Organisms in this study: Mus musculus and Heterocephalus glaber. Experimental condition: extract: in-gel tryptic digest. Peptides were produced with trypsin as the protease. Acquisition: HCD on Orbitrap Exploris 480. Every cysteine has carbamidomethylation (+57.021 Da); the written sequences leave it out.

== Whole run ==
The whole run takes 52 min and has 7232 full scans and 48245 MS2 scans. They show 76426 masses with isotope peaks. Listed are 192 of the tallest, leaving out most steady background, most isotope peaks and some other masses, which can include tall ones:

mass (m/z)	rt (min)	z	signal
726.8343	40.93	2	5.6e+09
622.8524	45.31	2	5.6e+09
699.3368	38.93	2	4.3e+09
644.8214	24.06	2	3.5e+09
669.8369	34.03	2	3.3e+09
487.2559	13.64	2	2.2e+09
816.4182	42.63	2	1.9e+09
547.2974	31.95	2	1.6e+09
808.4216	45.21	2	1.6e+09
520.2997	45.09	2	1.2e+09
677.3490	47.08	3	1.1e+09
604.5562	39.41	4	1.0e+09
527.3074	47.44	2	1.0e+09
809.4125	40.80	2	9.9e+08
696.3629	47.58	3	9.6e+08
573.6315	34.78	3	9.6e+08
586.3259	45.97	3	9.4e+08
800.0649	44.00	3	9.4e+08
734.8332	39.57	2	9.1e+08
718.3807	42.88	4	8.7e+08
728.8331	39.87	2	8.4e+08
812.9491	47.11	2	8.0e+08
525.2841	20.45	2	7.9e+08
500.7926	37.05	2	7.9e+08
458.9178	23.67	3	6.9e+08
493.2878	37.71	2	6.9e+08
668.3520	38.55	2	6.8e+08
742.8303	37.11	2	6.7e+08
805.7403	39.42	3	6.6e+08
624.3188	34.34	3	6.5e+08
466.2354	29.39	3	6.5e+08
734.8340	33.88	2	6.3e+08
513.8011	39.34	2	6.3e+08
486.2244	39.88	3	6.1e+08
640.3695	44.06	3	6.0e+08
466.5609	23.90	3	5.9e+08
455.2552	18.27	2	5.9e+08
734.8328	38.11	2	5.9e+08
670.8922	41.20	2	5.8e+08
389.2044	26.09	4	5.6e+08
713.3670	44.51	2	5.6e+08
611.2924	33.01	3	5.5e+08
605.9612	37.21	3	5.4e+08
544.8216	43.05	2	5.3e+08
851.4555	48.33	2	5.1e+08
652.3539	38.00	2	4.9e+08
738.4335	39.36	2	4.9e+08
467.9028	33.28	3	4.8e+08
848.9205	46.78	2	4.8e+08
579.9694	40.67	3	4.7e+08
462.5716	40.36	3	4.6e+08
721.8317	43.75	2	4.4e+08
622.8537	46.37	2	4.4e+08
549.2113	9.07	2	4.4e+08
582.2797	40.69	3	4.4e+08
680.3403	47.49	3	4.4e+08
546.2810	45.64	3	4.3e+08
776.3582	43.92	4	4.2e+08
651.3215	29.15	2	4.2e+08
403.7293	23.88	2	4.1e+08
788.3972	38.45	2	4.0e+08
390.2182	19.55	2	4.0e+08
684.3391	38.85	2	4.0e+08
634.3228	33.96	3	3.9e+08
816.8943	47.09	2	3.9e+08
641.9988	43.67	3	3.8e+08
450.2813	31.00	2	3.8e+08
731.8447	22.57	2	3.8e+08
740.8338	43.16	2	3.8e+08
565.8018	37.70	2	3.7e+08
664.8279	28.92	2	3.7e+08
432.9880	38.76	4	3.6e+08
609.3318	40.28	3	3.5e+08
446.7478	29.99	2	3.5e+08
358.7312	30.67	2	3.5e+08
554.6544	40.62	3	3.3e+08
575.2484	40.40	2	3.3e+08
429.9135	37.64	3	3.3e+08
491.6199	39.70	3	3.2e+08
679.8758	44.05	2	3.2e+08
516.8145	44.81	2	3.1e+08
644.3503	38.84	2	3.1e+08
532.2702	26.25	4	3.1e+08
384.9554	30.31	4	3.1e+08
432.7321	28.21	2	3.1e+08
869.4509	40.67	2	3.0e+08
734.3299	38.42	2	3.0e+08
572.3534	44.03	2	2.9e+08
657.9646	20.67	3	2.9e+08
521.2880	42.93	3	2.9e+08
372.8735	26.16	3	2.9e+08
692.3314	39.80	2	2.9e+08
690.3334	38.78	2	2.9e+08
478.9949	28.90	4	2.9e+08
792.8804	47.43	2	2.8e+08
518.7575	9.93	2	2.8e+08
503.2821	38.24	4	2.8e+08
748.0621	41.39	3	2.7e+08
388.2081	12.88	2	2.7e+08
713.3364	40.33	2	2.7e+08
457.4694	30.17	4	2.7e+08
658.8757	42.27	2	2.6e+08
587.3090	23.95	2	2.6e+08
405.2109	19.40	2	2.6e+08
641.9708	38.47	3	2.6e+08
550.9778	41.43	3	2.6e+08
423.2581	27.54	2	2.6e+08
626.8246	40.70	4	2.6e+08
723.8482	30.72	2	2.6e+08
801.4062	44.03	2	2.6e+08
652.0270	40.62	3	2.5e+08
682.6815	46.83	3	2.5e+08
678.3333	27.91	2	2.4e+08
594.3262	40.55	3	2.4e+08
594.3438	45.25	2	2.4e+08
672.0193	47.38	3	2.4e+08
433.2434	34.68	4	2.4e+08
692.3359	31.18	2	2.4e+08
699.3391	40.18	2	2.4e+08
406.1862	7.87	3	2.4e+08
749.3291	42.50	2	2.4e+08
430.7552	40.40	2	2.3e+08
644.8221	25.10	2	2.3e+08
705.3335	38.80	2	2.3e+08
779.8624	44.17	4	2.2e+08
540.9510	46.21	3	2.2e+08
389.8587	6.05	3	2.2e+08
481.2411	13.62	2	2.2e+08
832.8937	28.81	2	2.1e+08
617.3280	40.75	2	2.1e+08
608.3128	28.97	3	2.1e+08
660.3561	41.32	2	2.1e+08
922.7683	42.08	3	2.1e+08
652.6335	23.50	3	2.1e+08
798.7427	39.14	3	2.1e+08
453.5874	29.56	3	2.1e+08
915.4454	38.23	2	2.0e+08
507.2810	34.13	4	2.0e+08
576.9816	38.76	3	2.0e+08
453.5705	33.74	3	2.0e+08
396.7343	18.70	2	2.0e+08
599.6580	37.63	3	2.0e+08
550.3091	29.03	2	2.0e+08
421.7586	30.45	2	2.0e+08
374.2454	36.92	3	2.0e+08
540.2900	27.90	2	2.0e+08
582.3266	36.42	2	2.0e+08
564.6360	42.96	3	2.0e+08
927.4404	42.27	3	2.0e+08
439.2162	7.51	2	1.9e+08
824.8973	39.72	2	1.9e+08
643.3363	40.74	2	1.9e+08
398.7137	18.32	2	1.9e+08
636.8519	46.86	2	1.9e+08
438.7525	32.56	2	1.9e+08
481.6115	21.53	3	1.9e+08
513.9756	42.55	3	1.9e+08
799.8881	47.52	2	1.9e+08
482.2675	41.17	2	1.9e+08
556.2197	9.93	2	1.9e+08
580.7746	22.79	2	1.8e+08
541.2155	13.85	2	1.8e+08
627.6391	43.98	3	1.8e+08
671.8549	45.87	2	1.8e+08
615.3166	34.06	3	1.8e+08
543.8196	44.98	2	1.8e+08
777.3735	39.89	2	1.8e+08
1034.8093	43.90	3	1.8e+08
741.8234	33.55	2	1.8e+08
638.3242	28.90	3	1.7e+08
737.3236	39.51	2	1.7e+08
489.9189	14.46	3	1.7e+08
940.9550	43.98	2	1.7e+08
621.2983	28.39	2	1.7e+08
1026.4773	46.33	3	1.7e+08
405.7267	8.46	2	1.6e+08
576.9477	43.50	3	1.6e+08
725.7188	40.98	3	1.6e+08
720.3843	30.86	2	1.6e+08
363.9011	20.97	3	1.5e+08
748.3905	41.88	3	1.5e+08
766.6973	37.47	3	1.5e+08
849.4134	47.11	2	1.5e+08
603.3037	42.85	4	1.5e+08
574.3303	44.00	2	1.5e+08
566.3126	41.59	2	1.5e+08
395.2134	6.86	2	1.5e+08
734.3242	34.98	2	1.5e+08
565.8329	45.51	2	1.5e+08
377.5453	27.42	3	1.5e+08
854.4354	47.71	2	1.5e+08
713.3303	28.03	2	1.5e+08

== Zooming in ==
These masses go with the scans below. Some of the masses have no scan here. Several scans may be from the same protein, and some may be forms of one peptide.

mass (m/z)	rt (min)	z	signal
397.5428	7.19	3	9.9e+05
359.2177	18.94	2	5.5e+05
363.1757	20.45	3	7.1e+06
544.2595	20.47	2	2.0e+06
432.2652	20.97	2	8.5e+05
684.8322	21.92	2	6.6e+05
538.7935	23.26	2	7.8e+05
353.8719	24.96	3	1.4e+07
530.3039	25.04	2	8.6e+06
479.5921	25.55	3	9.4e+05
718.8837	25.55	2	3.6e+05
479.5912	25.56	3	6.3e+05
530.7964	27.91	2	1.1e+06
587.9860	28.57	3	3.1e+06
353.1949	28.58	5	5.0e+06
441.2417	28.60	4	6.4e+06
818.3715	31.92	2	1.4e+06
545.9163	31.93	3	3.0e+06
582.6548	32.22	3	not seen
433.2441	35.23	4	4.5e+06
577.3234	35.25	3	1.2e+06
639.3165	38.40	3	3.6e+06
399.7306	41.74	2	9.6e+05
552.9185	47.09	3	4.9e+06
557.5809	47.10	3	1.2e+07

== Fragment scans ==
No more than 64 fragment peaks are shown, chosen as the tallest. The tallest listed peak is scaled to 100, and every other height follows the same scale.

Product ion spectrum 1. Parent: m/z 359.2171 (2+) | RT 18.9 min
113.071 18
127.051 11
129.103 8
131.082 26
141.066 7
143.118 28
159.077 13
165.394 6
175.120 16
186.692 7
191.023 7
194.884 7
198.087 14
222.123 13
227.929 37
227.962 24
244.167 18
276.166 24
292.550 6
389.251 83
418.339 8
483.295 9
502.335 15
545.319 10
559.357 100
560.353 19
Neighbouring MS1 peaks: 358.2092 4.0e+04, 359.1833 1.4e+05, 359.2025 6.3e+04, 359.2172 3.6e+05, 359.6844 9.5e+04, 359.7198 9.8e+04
Peptide call: GTGIITR
Probability: 0.99
Not ruled out: n/a
Explained peaks:
131.08: a2
141.07: b2-H2O
159.08: b2
175.12: y1
198.09: b3-H2O
276.17: y2
389.25: y3
502.34: y4
559.36: y5

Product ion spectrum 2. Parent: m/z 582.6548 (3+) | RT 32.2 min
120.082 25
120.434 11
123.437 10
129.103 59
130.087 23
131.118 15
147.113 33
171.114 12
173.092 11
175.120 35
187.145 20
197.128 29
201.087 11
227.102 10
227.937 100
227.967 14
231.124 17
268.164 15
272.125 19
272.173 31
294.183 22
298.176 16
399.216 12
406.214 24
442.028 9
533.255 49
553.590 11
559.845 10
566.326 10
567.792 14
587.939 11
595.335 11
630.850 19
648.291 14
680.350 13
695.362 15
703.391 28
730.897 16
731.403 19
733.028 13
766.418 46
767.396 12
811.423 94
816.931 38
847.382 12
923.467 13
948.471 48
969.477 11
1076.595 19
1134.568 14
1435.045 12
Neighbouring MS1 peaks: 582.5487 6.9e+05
Peptide call: ITAAEALKHPW(+15.99)ISHR
Probability: 0.70
Not ruled out: something else [0.30]
Explained peaks:
175.12: y1
187.15: a2
197.13: b2-H2O
268.16: b3-H2O
272.13: internal AAE
399.22: y3
406.21: y6²⁺
595.34: y9²⁺
630.85: y10²⁺
695.36: y11²⁺
730.90: y12²⁺
731.40: y12²⁺ isotope
766.42: y13²⁺
811.42: y6
816.93: y14²⁺
948.47: y7
1076.60: y8

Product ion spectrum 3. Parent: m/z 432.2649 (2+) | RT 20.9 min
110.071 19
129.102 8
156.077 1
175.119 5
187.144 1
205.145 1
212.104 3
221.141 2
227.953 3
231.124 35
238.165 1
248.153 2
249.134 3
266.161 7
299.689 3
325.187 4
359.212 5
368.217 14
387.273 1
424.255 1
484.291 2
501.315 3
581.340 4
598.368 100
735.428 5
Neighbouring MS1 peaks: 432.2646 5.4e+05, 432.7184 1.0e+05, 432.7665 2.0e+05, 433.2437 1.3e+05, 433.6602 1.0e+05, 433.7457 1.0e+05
Peptide call: KHPNIVR
Probability: 0.95
Not ruled out: n/a
Explained peaks:
110.07: immonium H
175.12: y1
212.10: internal PN
238.17: a2
248.15: b2-H2O
249.13: b2-NH3
266.16: b2
299.69: y5²⁺
325.19: internal PNI
368.22: y6²⁺
387.27: y3
424.26: internal PNIV
484.29: y4-NH3
501.32: y4
581.34: y5-NH3
598.37: y5
735.43: y6

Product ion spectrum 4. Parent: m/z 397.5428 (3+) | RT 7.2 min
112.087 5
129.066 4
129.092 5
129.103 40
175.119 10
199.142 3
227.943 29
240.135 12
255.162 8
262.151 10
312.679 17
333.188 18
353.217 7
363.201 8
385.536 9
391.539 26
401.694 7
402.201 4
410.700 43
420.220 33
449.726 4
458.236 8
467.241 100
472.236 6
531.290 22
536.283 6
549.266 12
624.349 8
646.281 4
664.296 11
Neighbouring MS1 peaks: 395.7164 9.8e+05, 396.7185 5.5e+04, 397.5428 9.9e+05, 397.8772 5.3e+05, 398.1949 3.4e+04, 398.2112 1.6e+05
Peptide call: EKIRDESASR
Probability: 0.99
Not ruled out: n/a
Explained peaks:
112.09: immonium R-NH3
175.12: y1
240.14: b2-H2O
255.16: b4-H2O²⁺
262.15: y2
312.68: b5-H2O²⁺
333.19: y3
353.22: b3-H2O
391.54: p-H2O³⁺
401.69: y7-H2O²⁺
410.70: y7²⁺
420.22: y4
458.24: y8-H2O²⁺
467.24: y8²⁺
531.29: y9²⁺
549.27: y5
624.35: b5-H2O
646.28: y6-H2O
664.30: y6

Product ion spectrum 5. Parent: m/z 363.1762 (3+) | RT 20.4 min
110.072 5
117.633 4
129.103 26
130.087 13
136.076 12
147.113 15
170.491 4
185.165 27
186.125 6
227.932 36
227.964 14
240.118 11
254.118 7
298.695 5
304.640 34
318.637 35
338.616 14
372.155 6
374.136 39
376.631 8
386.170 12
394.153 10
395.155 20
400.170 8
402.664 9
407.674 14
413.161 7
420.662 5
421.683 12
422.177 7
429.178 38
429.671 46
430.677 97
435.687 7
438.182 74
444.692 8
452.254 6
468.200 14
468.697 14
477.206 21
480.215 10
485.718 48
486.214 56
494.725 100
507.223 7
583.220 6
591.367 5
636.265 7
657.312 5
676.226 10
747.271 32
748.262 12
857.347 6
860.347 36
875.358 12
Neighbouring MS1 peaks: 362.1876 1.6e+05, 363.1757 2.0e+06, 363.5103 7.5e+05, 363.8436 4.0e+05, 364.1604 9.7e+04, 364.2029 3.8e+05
Peptide call: VLAGQEYAAK and a calcium ion in place of two protons (+37.947 Da), position not fixed by the fragments
Probability: 0.90
Not ruled out: n/a
Explained peaks:
129.10: y1-H2O
130.09: y1-NH3
136.08: immonium Y
147.11: y1
185.17: a2
394.15: y7-NH3²⁺
402.66: y7²⁺
429.18: y8-H2O²⁺
429.67: y8-NH3²⁺
438.18: y8²⁺
452.25: y4
485.72: y9-H2O²⁺
486.21: y9-NH3²⁺
494.73: y9²⁺
636.27: b6
857.35: y8-H2O
875.36: y8

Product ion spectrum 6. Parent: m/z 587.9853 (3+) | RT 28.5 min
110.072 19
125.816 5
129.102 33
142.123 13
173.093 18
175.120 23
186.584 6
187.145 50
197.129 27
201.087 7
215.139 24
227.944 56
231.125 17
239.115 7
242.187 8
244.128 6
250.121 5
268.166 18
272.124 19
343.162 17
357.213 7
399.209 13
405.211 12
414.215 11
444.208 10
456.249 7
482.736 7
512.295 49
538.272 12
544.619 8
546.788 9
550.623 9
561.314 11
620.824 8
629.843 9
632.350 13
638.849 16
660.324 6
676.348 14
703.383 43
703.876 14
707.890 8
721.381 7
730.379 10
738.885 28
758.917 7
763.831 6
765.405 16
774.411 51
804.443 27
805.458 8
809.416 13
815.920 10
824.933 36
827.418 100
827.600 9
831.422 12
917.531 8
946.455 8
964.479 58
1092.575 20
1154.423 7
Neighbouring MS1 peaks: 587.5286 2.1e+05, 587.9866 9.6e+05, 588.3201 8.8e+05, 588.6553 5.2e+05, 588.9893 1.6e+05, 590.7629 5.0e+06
Peptide call: ITAAEALKHPW(+31.99)ISHR
Probability: 0.90
Not ruled out: n/a
Explained peaks:
110.07: immonium H
173.09: internal TA
175.12: y1
187.15: a2
197.13: b2-H2O
201.09: internal AE
215.14: b2
242.19: internal LK
244.13: internal TAA
268.17: b3-H2O
272.12: internal AAE
343.16: internal AAEA
357.21: b4
399.21: y3
405.21: y6-H2O²⁺
414.22: y6²⁺
482.74: y7²⁺
512.30: y4
538.27: y8-NH3²⁺
546.79: y8²⁺
629.84: y10-H2O²⁺
638.85: y10²⁺
703.38: y11²⁺
730.38: y12-NH3²⁺
738.89: y12²⁺
765.41: y13-H2O²⁺
774.41: y13²⁺
809.42: y6-H2O
815.92: y14-H2O²⁺
824.93: y14²⁺
827.42: y6
917.53: b9-H2O
946.46: y7-H2O
964.48: y7
1092.58: y8

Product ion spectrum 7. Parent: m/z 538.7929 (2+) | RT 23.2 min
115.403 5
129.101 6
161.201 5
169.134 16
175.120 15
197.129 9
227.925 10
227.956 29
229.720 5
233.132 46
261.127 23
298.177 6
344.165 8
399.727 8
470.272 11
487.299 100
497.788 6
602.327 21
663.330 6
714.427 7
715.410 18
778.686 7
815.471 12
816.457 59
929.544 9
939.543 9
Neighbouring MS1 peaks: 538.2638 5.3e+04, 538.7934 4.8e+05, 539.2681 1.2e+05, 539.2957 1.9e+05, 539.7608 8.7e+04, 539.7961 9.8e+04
Peptide call: M(+15.99)LTIN(+0.98)PSKR
Probability: 0.99
Not ruled out: n/a
Explained peaks:
175.12: y1
197.13: b2-CH4SO
233.13: a2
261.13: b2
298.18: b3-CH4SO
344.17: b3-H2O
399.73: y7-H2O²⁺
470.27: y4-NH3
487.30: y4
602.33: y5
715.41: y6
816.46: y7
929.54: y8

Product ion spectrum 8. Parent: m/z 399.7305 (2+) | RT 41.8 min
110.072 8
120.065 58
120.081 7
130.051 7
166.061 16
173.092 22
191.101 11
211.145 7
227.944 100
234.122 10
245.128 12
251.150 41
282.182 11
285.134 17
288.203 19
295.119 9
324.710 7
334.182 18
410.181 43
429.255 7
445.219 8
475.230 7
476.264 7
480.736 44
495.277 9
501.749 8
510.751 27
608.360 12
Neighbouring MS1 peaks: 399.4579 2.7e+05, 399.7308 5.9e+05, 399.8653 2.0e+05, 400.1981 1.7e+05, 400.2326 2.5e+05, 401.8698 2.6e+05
Peptide call: unassigned

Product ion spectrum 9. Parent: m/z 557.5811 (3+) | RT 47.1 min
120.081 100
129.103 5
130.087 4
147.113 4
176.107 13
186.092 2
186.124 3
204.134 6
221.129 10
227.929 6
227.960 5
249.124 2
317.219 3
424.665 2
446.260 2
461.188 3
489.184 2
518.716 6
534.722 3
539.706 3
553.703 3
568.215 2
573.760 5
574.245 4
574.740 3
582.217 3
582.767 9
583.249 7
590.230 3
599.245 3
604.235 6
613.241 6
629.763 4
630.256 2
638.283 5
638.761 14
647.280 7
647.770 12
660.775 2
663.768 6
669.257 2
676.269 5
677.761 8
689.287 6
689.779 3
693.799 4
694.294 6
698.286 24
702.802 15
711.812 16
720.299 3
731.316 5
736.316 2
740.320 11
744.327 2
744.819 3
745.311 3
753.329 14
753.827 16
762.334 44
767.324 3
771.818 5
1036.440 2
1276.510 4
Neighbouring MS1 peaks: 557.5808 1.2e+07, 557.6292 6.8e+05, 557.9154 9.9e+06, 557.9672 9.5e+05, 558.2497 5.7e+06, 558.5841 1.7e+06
Peptide call: FTEEYQLFEELGK with a calcium ion in place of two protons (+37.947 Da); the site is not settled
Probability: 0.90
Not ruled out: n/a
Explained peaks:
120.08: immonium F
129.10: y1-H2O
130.09: y1-NH3
147.11: y1
186.12: y2-H2O
204.13: y2
221.13: a2
249.12: b2
317.22: y3
446.26: y4
573.76: y9-H2O²⁺
582.77: y9²⁺
638.28: y10-H2O²⁺
647.28: y10²⁺
702.80: y11-H2O²⁺
711.81: y11²⁺
753.33: y12-H2O²⁺
753.83: y12-NH3²⁺
762.33: y12²⁺

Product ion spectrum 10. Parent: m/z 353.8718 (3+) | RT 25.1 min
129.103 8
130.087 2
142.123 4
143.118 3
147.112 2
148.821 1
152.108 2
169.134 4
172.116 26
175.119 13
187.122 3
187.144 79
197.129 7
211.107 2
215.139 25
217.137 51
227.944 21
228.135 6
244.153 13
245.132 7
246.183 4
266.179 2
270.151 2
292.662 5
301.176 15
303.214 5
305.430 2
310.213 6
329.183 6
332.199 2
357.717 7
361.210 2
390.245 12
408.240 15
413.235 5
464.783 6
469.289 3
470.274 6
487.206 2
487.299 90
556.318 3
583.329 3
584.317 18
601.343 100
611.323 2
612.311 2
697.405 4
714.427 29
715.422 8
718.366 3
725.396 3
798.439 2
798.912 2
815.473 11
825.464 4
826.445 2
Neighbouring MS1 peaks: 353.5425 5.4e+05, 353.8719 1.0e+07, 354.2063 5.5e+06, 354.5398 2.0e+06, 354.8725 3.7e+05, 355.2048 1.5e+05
Peptide call: MLTINPSKR
Probability: 0.99
Not ruled out: n/a
Explained peaks:
175.12: y1
187.14: internal LT-CO
197.13: internal LT-H2O
215.14: internal LT
217.14: a2
228.14: internal IN
244.15: y4²⁺
245.13: b2
292.66: y5-NH3²⁺
301.18: y5²⁺
303.21: y2
329.18: internal TIN
357.72: y6²⁺
390.25: y3
408.24: y7²⁺
464.78: y8²⁺
469.29: y4-H2O
470.27: y4-NH3
487.30: y4
583.33: y5-H2O
584.32: y5-NH3
601.34: y5
697.41: y6-NH3
714.43: y6
815.47: y7

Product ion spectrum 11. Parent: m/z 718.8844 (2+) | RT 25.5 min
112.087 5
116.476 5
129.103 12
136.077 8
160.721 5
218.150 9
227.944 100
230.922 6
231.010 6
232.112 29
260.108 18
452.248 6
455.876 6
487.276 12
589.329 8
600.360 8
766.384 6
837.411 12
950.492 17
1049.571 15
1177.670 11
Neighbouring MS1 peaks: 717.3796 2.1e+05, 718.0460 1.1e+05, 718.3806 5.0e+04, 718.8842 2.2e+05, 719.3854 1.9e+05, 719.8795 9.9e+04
Peptide call: CVKVLAGQEYAAK
Probability: 0.99
Not ruled out: n/a
Explained peaks:
129.10: y1-H2O
136.08: immonium Y
218.15: y2
232.11: a2
260.11: b2
452.25: y4
487.28: b4
589.33: y11²⁺
600.36: b5
766.38: y7
837.41: y8
950.49: y9
1049.57: y10
1177.67: y11

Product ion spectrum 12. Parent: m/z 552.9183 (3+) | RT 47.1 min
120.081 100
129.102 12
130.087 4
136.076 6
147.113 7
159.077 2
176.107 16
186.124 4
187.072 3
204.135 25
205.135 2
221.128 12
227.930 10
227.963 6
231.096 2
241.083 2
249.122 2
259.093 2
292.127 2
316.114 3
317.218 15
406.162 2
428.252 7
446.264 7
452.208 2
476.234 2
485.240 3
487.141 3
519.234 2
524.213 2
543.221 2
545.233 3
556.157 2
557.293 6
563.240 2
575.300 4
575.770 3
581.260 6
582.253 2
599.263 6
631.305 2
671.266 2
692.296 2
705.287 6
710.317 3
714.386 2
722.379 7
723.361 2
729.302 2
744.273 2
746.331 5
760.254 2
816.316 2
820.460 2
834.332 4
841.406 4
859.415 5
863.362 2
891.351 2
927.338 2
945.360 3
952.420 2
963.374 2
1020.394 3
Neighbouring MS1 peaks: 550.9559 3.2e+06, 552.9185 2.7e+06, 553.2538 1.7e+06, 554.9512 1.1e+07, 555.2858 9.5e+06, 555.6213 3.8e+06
Against scan 9, the neutral mass is about 13.99 Da lighter. Shared peaks include scan 9's b2, y1, y2, y3 and y4. Shifted by that mass, divided by the ion's charge: scan 9's y9²⁺ to 575.77.
Peptide call: FTEEYQLFEELGK, carrying an aluminium ion in place of three protons (+23.958 Da) at an undetermined site
Probability: 0.90
Not ruled out: n/a
Explained peaks:
120.08: immonium F
129.10: y1-H2O
130.09: y1-NH3
136.08: immonium Y
147.11: y1
186.12: y2-H2O
204.14: y2
205.14: y2 isotope
221.13: a2
231.10: internal TE
241.08: internal EE-H2O
249.12: b2
259.09: internal EE
292.13: internal YQ
317.22: y3
428.25: y4-H2O
446.26: y4
485.24: y8-H2O²⁺
575.77: y9²⁺
599.26: y5
729.30: y6-NH3
746.33: y6
841.41: y7-H2O
859.42: y7

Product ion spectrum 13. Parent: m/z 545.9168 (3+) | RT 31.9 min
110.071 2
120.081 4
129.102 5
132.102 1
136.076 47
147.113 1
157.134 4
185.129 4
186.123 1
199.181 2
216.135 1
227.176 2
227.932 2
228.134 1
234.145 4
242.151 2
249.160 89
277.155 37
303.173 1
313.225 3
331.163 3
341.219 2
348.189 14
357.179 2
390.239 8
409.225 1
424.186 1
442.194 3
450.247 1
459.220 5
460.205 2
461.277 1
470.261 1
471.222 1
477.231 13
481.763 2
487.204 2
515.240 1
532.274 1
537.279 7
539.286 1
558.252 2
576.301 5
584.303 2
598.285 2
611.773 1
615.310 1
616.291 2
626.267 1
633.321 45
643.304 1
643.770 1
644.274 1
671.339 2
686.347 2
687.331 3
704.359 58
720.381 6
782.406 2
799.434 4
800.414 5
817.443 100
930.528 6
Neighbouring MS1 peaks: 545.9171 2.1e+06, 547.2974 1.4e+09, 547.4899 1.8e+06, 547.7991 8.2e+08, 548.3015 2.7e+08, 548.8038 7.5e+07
Peptide call: KQEEQM(+15.99)ETEHFAL
Probability: 0.90
Not ruled out: n/a
Explained peaks:
110.07: immonium H
120.08: b2-H2O²⁺
132.10: y1
185.13: y2-H2O
515.24: b4
615.31: a5
626.27: b5-NH3
643.30: b5
643.77: b10²⁺
644.27: b10²⁺ isotope

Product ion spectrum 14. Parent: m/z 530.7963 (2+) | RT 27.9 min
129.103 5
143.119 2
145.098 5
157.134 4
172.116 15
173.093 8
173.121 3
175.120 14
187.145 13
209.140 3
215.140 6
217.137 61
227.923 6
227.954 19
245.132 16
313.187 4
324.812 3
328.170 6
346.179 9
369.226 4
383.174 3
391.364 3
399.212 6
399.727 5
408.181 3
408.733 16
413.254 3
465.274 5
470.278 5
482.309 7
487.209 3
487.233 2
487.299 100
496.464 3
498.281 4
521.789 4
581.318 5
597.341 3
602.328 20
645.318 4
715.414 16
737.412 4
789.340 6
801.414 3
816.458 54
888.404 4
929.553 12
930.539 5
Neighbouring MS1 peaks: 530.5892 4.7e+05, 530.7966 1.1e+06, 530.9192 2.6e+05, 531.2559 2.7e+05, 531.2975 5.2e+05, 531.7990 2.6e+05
Against scan 10, the neutral mass is about 0.98 Da heavier. Shared peaks include scan 10's b2, y1 and y4. Moved by the same mass, divided by the ion's charge: scan 10's y5 to 602.33, y6 to 715.41, y7 to 816.46, y7²⁺ to 408.73, y8²⁺ to 465.27.
Peptide call: MLTIN(+0.98)PSKR
Probability: 0.99
Not ruled out: n/a
Explained peaks:
175.12: y1
187.15: internal LT-CO
215.14: internal LT
217.14: a2
245.13: b2
313.19: internal PSK
328.17: b3-H2O
346.18: b3
399.73: y7-H2O²⁺
408.73: y7²⁺
465.27: y8²⁺
470.28: y4-NH3
487.30: y4
521.79: p-H2O²⁺
602.33: y5
715.41: y6
816.46: y7
929.55: y8

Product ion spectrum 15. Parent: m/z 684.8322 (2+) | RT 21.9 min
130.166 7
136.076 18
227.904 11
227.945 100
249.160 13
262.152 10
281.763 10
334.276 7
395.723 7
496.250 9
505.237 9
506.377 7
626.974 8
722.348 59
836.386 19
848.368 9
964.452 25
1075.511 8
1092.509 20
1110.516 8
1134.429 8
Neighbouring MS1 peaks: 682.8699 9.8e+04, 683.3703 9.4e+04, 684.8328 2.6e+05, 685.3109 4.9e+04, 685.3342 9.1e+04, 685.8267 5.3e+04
Peptide call: IYQQNPEAYSR
Probability: 0.99
Not ruled out: n/a
Explained peaks:
136.08: immonium Y
249.16: a2
262.15: y2
496.25: y4
722.35: y6
836.39: y7
964.45: y8
1092.51: y9

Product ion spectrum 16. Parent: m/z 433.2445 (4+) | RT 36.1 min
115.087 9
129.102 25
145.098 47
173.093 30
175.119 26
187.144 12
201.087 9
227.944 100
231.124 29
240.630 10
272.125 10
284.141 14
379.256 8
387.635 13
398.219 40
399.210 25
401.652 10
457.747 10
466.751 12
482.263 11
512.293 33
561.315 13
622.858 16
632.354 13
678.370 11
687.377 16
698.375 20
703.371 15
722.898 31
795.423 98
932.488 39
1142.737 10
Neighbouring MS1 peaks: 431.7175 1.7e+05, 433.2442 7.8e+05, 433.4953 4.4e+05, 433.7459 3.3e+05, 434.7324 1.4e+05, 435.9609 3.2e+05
Relative to scan 6, this peptide measures about 31.99 Da lighter. The peaks in common include scan 6's y1, y3 and y4. Moved by the same mass, divided by the ion's charge: scan 6's y6 to 795.42, y6²⁺ to 398.22, y7 to 932.49, y7²⁺ to 466.75, y10²⁺ to 622.86.
Peptide call: ITAAEALKHPWISHR
Probability: 0.99
Not ruled out: n/a
Explained peaks:
145.10: internal TA-CO
173.09: internal TA
175.12: y1
187.14: a2
201.09: internal AE
272.13: internal AAE
284.14: internal PW
398.22: y6²⁺
399.21: y3
457.75: y7-H2O²⁺
466.75: y7²⁺
482.26: y12³⁺
512.29: y4
622.86: y10²⁺
678.37: y11-H2O²⁺
687.38: y11²⁺
698.38: y5
722.90: y12²⁺
795.42: y6
932.49: y7

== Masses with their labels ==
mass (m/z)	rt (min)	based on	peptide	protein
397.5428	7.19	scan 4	EKIRDESASR	Xylb
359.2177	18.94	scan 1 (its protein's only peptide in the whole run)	GTGIITR	Dynamin-1-like protein (G5BSI1) (rests on one peptide)
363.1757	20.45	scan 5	VLAGQEYAAK with a calcium ion in place of two protons (+37.947 Da); the site is not settled	Camk2a
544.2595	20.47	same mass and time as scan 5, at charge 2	VLAGQEYAAK and a calcium ion in place of two protons (+37.947 Da), position not fixed by the fragments	Camk2a
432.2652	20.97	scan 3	KHPNIVR	Camk2a (or a close relative)
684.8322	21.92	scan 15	IYQQNPEAYSR	Xylb
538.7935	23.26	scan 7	M(+15.99)LTIN(+0.98)PSKR	Camk2a
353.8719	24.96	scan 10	MLTINPSKR	Camk2a
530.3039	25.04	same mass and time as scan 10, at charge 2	MLTINPSKR	Camk2a
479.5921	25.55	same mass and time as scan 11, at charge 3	CVKVLAGQEYAAK	Camk2a
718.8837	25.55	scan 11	CVKVLAGQEYAAK	Camk2a
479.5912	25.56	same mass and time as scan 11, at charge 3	CVKVLAGQEYAAK	Camk2a
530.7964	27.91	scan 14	MLTIN(+0.98)PSKR	Camk2a
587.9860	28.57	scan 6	ITAAEALKHPW(+31.99)ISHR	Camk2a
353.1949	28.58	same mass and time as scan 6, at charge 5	ITAAEALKHPW(+31.99)ISHR	Camk2a
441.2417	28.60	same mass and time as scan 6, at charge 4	ITAAEALKHPW(+31.99)ISHR	Camk2a
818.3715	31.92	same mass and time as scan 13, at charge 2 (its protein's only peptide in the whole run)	KQEEQM(+15.99)ETEHFAL	Psip1 (rests on one peptide)
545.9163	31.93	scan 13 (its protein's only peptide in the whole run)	KQEEQM(+15.99)ETEHFAL	Psip1 (rests on one peptide)
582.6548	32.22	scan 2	ITAAEALKHPW(+15.99)ISHR (uncertain)	Camk2a, if the peptide is right
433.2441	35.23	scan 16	ITAAEALKHPWISHR	Camk2a
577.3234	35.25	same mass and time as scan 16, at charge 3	ITAAEALKHPWISHR	Camk2a
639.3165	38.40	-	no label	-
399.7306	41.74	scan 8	no label	-
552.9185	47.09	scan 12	FTEEYQLFEELGK with an aluminium ion in place of three protons (+23.958 Da); the site is not settled	Camk2a
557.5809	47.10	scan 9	FTEEYQLFEELGK, carrying a calcium ion in place of two protons (+37.947 Da) at an undetermined site	Camk2a

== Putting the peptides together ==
- Scans 3, 5, 6, 7, 9, 10, 11, 12, 14 and 16: 6 peptides of Calcium/calmodulin-dependent protein kinase type II subunit alpha (Camk2a, P11798, Mus musculus). These scans cover residues 9-21, 30-42, 68-74 and 251-274 of its 478 residues. 1 of the peptides could also come from a close relative. Scan 2 may belong here too.
- Scans 4 and 15: 2 peptides of Xylulose kinase (Xylb, A0AAX6NRD3, Heterocephalus glaber). These scans cover residues 179-189 and 348-357 of its 540 residues.